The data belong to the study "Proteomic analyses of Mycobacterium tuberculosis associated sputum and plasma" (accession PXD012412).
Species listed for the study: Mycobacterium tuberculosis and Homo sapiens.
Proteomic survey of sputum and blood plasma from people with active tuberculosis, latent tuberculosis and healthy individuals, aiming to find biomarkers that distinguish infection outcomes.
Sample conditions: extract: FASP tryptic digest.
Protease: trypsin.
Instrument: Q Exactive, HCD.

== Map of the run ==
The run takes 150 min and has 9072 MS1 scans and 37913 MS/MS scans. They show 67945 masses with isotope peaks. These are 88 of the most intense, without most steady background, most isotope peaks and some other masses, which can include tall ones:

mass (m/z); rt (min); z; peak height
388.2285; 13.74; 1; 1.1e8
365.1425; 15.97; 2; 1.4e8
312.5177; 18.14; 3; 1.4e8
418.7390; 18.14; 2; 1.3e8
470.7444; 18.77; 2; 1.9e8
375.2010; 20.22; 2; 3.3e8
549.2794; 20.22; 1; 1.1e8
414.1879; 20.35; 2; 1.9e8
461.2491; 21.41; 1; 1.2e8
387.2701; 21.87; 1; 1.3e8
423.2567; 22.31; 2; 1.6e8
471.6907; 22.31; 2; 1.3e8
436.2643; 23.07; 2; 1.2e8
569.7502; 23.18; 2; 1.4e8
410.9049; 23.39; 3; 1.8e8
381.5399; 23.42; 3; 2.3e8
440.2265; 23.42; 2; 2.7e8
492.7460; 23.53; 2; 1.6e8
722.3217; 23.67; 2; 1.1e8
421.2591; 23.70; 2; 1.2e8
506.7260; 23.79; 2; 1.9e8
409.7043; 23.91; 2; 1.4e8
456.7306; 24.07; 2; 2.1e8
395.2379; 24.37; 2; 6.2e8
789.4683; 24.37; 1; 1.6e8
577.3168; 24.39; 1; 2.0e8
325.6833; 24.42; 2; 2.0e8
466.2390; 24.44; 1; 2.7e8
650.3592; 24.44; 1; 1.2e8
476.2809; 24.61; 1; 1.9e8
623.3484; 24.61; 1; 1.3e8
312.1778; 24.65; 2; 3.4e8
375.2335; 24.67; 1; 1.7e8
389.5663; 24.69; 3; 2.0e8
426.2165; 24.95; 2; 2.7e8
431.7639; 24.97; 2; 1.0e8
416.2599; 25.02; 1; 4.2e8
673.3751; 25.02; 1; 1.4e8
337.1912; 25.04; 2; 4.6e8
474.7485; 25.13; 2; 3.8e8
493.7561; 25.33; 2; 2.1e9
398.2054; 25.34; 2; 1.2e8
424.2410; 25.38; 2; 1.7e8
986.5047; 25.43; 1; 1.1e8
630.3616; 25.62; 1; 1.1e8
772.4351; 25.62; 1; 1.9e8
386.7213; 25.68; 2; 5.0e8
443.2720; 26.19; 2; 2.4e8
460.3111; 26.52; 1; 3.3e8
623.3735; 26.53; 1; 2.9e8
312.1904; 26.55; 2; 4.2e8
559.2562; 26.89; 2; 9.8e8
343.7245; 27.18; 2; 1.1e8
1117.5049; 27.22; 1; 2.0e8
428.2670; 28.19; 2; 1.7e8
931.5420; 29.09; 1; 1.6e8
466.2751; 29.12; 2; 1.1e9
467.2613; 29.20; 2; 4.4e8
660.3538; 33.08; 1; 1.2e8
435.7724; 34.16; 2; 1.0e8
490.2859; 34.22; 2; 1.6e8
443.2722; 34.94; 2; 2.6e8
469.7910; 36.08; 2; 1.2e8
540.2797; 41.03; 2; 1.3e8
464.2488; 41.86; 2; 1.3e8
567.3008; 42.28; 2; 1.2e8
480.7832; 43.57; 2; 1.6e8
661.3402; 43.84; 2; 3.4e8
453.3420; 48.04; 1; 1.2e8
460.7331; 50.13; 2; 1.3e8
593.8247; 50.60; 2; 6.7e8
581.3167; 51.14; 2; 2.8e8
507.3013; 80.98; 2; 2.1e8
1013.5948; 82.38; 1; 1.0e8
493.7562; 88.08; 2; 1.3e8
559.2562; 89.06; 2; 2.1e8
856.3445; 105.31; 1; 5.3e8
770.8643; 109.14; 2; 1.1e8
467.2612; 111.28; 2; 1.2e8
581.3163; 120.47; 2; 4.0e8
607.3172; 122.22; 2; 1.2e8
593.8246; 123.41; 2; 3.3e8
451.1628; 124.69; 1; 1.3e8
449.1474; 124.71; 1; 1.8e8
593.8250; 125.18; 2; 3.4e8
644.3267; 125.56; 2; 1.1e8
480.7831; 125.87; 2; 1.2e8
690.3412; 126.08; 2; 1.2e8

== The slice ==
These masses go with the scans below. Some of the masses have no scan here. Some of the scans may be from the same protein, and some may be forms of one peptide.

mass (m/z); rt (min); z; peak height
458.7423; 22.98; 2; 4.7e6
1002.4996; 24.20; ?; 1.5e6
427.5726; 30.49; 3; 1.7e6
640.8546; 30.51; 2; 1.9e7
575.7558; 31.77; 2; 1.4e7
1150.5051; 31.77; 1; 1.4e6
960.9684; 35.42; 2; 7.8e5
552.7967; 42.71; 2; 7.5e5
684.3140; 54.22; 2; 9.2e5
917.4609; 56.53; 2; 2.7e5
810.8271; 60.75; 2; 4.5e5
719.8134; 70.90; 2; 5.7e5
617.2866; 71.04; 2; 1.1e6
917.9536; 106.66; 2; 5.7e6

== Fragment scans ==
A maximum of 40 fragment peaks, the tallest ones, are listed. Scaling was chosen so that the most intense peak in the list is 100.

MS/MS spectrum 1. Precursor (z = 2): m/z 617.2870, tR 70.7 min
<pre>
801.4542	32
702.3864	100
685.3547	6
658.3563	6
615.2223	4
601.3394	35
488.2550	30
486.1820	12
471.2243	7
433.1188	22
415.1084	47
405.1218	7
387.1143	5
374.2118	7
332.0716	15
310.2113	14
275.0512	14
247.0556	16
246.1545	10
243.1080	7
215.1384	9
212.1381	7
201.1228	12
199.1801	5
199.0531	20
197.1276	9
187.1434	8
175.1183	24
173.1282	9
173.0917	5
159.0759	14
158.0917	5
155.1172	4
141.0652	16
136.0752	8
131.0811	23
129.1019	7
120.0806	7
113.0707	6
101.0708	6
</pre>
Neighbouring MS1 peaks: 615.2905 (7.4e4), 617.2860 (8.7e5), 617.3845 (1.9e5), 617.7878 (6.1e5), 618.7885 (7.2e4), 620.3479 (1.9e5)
Peak assignments: 101.0708 Imm-Q | 131.0811 internal GT-CO | 141.0652 internal GT-H2O | 158.0917 y1-NH3 | 159.0759 internal GT | 173.1282 internal TV-CO | 175.1183 y1 | 187.1434 internal TL-CO | 197.1276 internal TL-H2O | 201.1228 internal TV | 215.1384 internal TL | 243.1080 internal NQ | 246.1545 y2 | 247.0556 a2 | 275.0512 b2 | 332.0716 b3 | 374.2118 y3 | 405.1218 a4 | 415.1084 b4-H2O | 433.1188 b4 | 471.2243 y4-NH3 | 488.2550 y4 | 601.3394 y5 | 615.2223 b6-H2O | 685.3547 y6-NH3 | 702.3864 y6 | 801.4542 y7
Putative IDs:
1) C(pyrocam)MGTVTLNQAR (75%)

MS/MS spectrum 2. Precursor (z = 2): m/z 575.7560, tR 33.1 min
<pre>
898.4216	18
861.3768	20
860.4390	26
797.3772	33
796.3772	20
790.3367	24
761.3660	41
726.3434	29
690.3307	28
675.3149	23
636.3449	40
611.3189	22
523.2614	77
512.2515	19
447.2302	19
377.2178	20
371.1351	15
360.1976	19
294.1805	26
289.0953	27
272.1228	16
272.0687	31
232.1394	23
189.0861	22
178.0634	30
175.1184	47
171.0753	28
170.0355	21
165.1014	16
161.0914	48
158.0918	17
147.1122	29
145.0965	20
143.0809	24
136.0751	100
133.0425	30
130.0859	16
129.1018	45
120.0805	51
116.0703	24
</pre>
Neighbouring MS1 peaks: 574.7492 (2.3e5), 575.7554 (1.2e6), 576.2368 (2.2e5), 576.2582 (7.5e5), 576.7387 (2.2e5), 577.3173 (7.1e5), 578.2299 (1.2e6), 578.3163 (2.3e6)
Peak assignments: 120.0805 Imm-F | 129.1018 y1-H2O | 130.0859 y1-NH3 | 136.0751 Imm-Y | 147.1122 y1 | 161.0914 a2 | 171.0753 b2-H2O | 189.0861 b2 | 272.1228 b3-H2O | 294.1805 y2 | 377.2178 y3-CH4SO | 512.2515 y4 | 611.3189 y5-CH4SO | 675.3149 y5 | 726.3434 y6-CH4SO | 790.3367 y6 | 797.3772 y7-CH4SO | 861.3768 y7 | 898.4216 y8-CH4SO
Putative IDs:
1) TSTADYAM(ox)FK (99%)

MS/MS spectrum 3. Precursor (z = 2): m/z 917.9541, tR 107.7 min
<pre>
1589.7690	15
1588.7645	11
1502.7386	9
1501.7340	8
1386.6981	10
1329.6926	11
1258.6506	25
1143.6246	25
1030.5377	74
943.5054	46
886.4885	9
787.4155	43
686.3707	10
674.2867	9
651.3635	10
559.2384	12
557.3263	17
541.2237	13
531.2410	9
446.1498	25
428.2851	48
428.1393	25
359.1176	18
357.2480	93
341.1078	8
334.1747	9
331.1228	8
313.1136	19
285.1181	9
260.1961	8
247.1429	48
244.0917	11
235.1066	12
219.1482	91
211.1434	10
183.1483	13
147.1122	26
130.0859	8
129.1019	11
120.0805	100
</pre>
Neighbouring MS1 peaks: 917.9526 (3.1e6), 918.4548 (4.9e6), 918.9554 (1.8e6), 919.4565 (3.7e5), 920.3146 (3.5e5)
Peak assignments: 120.0805 Imm-F | 129.1019 y1-H2O | 130.0859 y1-NH3 | 147.1122 y1 | 183.1483 internal PL-CO | 211.1434 internal PL | 219.1482 a2 | 235.1066 internal FS | 244.0917 internal N(deam)GA | 247.1429 b2 | 260.1961 y2 | 331.1228 internal SN(deam)GA | 334.1747 b3 | 357.2480 y3 | 359.1176 internal N(deam)GAD | 428.2851 y4 | 557.3263 y5 | 686.3707 y6 | 787.4155 y7 | 886.4885 y8 | 943.5054 y9 | 1030.5377 y10 | 1143.6246 y11 | 1258.6506 y12 | 1329.6926 y13 | 1386.6981 y14 | 1501.7340 y15 | 1502.7386 y15 M+1 | 1588.7645 y16 | 1589.7690 y16 M+1
Putative IDs:
1) VFSN(deam)GADLSGVTEEAPLK (99%)

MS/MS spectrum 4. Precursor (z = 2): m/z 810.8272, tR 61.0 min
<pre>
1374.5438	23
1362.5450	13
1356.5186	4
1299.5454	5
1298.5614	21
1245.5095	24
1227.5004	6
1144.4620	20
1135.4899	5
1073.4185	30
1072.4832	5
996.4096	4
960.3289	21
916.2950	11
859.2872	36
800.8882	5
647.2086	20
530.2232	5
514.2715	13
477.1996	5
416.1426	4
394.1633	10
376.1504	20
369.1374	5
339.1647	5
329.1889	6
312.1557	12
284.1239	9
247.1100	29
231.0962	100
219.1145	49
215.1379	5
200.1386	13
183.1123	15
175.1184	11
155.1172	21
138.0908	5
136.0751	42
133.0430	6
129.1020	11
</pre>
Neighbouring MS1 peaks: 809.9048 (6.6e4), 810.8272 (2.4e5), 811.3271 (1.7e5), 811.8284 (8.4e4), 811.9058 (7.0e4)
Peak assignments: 133.0430 Imm-C(cam) | 136.0751 Imm-Y | 183.1123 b2-CH4SO | 215.1379 internal LT | 219.1145 a2 | 231.0962 y2 | 247.1100 b2 | 312.1557 b3-CH4SO | 376.1504 b3 | 394.1633 y3 | 477.1996 b4 | 530.2232 b5-H2O | 859.2872 y7 | 960.3289 y8 | 1073.4185 y9 | 1144.4620 y10 | 1227.5004 b11 | 1245.5095 y11 | 1356.5186 y12-H2O | 1374.5438 y12
Putative IDs:
1) M(ox)VETALTPDAC(cam)YPD plus a sodium ion in place of a proton (+21.982 Da), site not determined (90%)

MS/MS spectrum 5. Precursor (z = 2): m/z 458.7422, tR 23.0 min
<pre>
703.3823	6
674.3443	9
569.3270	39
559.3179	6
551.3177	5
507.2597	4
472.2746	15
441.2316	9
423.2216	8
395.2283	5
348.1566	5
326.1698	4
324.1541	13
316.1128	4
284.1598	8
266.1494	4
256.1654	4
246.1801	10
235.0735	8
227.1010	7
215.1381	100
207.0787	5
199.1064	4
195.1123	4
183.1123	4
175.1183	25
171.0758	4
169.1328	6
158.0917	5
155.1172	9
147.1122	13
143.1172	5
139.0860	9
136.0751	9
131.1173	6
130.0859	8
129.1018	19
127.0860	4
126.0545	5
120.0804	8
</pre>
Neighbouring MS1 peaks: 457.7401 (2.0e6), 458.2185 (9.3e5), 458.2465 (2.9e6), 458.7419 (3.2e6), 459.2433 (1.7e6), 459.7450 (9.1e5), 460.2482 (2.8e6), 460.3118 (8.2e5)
Peak assignments: 129.1018 y1-H2O | 130.0859 y1-NH3 | 147.1122 y1 | 171.0758 b2-CH4SO | 207.0787 a2 | 235.0735 b2 | 246.1801 y2 | 284.1598 b3-CH4SO | 324.1541 internal PPE | 326.1698 internal PEV | 348.1566 b3 | 395.2283 internal SIPP | 423.2216 internal PPEV | 472.2746 y4 | 551.3177 y5-H2O | 569.3270 y5
Putative IDs:
1) M(ox)SIPPEVK (99%)

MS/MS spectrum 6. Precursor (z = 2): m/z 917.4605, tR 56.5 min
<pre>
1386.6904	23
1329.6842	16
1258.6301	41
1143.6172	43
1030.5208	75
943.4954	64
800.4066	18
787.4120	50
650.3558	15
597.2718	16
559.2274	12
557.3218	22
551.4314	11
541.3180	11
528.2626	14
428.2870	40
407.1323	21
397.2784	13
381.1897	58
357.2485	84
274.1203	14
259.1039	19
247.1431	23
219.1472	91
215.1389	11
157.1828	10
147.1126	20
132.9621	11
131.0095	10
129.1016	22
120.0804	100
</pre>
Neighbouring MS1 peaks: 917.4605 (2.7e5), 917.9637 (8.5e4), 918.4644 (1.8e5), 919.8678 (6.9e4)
Against scan 3, the neutral mass is about 0.99 Da lighter. The peaks in common include that scan's y5, y7, y9, y10, y11, y12, y13 and y14.
Peak assignments: 120.0804 Imm-F | 129.1016 y1-H2O | 147.1126 y1 | 219.1472 a2 | 247.1431 b2 | 259.1039 internal SNG | 357.2485 y3 | 428.2870 y4 | 557.3218 y5 | 787.4120 y7 | 943.4954 y9 | 1030.5208 y10 | 1143.6172 y11 | 1258.6301 y12 | 1329.6842 y13 | 1386.6904 y14
Putative IDs:
1) VFSNGADLSGVTEEAPLK (99%)

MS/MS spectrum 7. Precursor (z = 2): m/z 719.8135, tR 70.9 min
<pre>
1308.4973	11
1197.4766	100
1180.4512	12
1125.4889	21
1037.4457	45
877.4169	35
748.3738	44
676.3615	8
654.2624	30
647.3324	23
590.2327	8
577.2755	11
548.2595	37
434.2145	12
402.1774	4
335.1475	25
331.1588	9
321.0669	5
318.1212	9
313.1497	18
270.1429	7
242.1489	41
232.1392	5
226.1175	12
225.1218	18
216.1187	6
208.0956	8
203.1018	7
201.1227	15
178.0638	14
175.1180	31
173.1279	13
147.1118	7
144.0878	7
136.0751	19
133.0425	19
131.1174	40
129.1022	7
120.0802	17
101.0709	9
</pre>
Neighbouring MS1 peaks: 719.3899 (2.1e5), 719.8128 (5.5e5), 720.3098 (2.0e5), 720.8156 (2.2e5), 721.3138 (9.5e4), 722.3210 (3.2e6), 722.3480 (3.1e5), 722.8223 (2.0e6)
Peak assignments: 101.0709 Imm-Q | 133.0425 Imm-C(cam) | 173.1279 internal TV-CO | 175.1180 y1 | 201.1227 internal TV | 225.1218 b2-NH3 | 242.1489 b2 | 318.1212 y2-NH3 | 321.0669 internal C(cam)C(cam) | 335.1475 y2 | 402.1774 b3 | 434.2145 y3 | 548.2595 y4 | 590.2327 y9-H2O++ | 647.3324 y5 | 654.2624 y10-H2O++ | 748.3738 y6 | 877.4169 y7 | 1037.4457 y8 | 1180.4512 y9-NH3 | 1197.4766 y9 | 1308.4973 y10-NH3
Putative IDs:
1) IQC(cam)C(cam)ETVNVC(cam)R (99%)

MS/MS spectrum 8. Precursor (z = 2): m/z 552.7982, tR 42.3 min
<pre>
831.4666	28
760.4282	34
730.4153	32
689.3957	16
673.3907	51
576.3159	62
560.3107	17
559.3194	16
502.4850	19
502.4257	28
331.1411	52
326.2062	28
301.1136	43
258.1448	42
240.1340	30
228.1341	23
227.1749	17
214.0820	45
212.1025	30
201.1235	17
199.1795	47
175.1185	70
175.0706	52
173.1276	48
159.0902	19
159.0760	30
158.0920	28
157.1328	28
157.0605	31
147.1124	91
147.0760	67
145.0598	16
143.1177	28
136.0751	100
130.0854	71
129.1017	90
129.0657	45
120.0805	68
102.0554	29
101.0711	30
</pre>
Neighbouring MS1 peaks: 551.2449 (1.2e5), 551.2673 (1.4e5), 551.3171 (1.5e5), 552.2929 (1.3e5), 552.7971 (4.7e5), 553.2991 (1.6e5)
Peak assignments: 129.1017 y1-H2O | 130.0854 y1-NH3 | 147.0760 a2 | 147.1124 y1 | 157.0605 b2-H2O | 175.0706 b2 | 214.0820 b3-H2O | 240.1340 internal GSL-H2O | 258.1448 internal GSL | 301.1136 b4-H2O | 560.3107 y5 | 673.3907 y6
Putative IDs:
1) SSGSLLNN(deam)AIK (40%)
2) SSGSLLN(deam)NAIK (35%)
Localization is not certain.

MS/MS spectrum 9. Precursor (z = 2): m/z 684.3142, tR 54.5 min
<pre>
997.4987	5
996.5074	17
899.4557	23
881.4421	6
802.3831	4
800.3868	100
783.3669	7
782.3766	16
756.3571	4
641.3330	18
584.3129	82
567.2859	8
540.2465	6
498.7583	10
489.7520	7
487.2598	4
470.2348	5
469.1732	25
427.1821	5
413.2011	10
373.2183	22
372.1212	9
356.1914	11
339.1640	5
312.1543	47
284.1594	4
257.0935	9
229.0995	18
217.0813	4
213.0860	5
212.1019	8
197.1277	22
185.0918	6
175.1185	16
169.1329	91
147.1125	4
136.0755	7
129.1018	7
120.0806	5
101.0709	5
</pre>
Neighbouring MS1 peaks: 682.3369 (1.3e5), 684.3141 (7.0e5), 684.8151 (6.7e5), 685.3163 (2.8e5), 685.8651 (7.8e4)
Peak assignments: 169.1329 internal PV-CO | 175.1185 y1 | 185.0918 internal DP-CO | 197.1277 internal PV | 212.1019 internal PN | 213.0860 internal DP | 217.0813 internal DT | 229.0995 a2 | 257.0935 b2 | 312.1543 internal DPV | 356.1914 y3-NH3 | 372.1212 b3 | 373.2183 y3 | 413.2011 internal PVDT | 427.1821 internal DPVD | 469.1732 b4 | 470.2348 y4-NH3 | 487.2598 y4 | 489.7520 y9-H2O++ | 498.7583 y9++ | 567.2859 y5-NH3 | 584.3129 y5 | 782.3766 y7-H2O | 783.3669 y7-NH3 | 800.3868 y7 | 881.4421 y8-H2O | 899.4557 y8 | 996.5074 y9
Putative IDs:
1) C(pyrocam)LDPVDTPNPTR (75%)

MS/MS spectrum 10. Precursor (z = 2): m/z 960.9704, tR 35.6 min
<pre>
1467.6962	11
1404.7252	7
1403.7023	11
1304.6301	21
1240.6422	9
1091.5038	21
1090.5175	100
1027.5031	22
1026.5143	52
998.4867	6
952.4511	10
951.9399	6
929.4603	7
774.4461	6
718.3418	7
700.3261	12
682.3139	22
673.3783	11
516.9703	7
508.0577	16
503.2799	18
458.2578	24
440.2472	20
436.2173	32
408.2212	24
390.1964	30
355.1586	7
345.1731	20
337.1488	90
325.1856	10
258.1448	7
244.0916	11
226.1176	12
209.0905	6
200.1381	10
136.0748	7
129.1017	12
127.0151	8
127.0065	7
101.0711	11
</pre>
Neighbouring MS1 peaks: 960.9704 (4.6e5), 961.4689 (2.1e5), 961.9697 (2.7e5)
Peak assignments: 101.0711 Imm-Q | 129.1017 y1-H2O | 136.0748 Imm-Y | 209.0905 b2-H2O | 226.1176 internal PQ | 325.1856 internal PQV | 337.1488 b3-H2O | 355.1586 b3 | 436.2173 b4-H2O | 700.3261 b6-H2O | 718.3418 b6 | 929.4603 y8-CH4SO | 952.4511 parent-NH3++ | 1026.5143 y9-CH4SO | 1090.5175 y9 | 1240.6422 y11-CH4SO | 1304.6301 y11 | 1403.7023 y12-CH4SO | 1467.6962 y12
Putative IDs:
1) EPQVYTLPPSREEM(ox)TK (35%)

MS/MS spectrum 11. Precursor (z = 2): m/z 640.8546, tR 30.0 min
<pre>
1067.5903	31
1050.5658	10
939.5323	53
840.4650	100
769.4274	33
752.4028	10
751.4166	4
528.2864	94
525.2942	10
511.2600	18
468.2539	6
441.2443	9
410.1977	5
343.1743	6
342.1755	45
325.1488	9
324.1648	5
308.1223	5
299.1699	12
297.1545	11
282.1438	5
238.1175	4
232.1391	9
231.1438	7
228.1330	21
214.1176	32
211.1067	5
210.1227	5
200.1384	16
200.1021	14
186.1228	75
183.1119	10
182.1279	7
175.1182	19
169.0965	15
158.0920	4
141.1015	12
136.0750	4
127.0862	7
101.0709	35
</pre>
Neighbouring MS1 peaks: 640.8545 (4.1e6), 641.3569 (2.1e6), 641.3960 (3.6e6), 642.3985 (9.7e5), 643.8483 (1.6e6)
Peak assignments: 101.0709 Imm-Q | 141.1015 internal PA-CO | 158.0920 y1-NH3 | 169.0965 internal PA | 175.1182 y1 | 186.1228 a2 | 200.1021 internal AQ | 200.1384 internal VQ-CO | 214.1176 b2 | 228.1330 internal VQ | 232.1391 y2 | 297.1545 internal PAQ | 299.1699 internal QVA | 324.1648 b3-H2O | 325.1488 b3-NH3 | 342.1755 b3 | 343.1743 y3-NH3 | 441.2443 b4 | 511.2600 y5-NH3 | 528.2864 y5 | 752.4028 y7-NH3 | 769.4274 y7 | 840.4650 y8 | 939.5323 y9 | 1050.5658 y10-NH3 | 1067.5903 y10
Putative IDs:
1) NVQVAQLPAQGR (99%)

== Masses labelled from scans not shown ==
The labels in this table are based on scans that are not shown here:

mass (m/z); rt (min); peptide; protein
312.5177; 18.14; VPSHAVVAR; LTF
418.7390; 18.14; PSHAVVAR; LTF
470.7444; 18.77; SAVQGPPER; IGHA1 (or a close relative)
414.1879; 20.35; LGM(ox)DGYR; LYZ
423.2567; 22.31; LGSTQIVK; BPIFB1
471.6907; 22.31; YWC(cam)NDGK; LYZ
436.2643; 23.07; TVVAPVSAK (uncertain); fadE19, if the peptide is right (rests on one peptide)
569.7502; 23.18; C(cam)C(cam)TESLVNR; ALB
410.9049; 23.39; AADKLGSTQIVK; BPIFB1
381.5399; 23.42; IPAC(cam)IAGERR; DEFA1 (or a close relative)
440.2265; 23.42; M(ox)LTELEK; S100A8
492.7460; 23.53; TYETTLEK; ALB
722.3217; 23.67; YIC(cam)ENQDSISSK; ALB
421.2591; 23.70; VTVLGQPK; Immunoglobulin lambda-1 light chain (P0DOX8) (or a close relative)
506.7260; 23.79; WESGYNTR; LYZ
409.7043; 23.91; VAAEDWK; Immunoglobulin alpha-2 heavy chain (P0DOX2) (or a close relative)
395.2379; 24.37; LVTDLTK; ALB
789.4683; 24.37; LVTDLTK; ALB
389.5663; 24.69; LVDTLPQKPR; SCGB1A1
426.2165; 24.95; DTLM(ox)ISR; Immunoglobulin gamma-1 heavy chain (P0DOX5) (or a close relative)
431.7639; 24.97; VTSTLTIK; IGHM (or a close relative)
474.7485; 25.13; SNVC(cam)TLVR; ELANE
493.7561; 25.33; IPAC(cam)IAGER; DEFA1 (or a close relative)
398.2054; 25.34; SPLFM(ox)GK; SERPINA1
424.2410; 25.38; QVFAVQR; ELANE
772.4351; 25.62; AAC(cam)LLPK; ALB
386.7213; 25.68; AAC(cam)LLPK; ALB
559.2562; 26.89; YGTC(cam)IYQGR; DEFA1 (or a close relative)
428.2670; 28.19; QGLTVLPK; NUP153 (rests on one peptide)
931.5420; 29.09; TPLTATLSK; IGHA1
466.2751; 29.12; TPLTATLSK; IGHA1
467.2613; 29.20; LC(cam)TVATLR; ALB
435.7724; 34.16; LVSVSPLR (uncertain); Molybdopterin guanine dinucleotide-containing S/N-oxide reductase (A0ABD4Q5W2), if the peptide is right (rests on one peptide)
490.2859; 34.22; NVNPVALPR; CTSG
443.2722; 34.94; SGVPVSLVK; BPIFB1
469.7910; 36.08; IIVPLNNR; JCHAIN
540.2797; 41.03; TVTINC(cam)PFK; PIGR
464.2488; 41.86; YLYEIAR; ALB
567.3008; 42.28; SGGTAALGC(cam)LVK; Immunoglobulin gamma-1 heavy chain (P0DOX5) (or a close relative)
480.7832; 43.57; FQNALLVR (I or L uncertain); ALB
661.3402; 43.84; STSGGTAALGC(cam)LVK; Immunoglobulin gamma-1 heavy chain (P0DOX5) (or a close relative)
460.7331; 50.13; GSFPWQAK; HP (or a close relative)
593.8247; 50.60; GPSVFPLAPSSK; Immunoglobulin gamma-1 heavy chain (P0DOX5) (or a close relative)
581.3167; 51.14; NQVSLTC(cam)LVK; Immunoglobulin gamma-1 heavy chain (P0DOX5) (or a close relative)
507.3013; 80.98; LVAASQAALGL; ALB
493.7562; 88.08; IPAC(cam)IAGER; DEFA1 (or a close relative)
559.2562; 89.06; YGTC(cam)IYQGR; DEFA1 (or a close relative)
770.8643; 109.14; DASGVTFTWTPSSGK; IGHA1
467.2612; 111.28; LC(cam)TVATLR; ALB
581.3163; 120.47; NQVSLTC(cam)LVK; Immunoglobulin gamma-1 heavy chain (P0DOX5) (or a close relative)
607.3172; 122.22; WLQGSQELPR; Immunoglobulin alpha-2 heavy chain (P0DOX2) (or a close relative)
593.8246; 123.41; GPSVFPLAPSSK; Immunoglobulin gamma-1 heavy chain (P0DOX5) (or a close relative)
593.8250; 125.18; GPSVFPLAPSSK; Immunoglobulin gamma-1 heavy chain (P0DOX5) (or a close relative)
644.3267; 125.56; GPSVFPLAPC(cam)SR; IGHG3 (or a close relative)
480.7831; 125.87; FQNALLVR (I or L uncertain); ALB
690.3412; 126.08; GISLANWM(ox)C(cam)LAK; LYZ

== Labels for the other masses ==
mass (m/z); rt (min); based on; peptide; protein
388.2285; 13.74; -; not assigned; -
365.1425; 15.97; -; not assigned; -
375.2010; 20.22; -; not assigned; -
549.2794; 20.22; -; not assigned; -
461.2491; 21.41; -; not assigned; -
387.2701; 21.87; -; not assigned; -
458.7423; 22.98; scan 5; M(ox)SIPPEVK; SERPINA1
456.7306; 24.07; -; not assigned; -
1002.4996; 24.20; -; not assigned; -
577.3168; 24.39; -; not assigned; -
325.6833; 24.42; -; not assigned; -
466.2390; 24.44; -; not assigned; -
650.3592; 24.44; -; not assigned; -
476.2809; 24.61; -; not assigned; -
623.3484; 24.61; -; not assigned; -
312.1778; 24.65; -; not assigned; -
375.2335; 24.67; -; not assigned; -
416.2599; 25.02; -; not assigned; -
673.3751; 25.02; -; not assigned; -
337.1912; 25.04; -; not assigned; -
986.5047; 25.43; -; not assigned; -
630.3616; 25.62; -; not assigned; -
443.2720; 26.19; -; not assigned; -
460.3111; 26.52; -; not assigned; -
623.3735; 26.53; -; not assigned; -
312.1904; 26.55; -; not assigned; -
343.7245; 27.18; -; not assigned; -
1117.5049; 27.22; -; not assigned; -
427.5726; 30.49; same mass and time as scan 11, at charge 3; NVQVAQLPAQGR; ELANE
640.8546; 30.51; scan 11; NVQVAQLPAQGR; ELANE
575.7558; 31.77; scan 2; TSTADYAM(ox)FK; FGG
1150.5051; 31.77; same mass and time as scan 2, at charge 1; TSTADYAM(ox)FK; FGG
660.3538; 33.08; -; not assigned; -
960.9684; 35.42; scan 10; EPQVYTLPPSREEM(ox)TK (only a guess); IGHG3 (or a close relative), if the peptide is right
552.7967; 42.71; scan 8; SSGSLLNN(deam)AIK (only a guess); A2M (or a close relative), if the peptide is right
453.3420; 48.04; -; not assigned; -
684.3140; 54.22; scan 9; C(pyrocam)LDPVDTPNPTR (uncertain); SLPI, if the peptide is right
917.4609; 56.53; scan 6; VFSNGADLSGVTEEAPLK; SERPINA1
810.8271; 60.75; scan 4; M(ox)VETALTPDAC(cam)YPD with a sodium ion in place of a proton (+21.982 Da); the site is not settled; JCHAIN
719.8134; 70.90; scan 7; IQC(cam)C(cam)ETVNVC(cam)R; MUC5AC
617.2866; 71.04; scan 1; C(pyrocam)MGTVTLNQAR (uncertain); CAMP, if the peptide is right
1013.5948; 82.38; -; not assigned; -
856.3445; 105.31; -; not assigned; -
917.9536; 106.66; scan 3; VFSN(deam)GADLSGVTEEAPLK; SERPINA1
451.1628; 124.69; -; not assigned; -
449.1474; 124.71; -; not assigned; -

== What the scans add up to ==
- Scans 3, 5 and 6: 2 peptides of Alpha-1-antitrypsin (SERPINA1, P01009). These scans cover residues 335-352 and 382-389 of its 418 residues.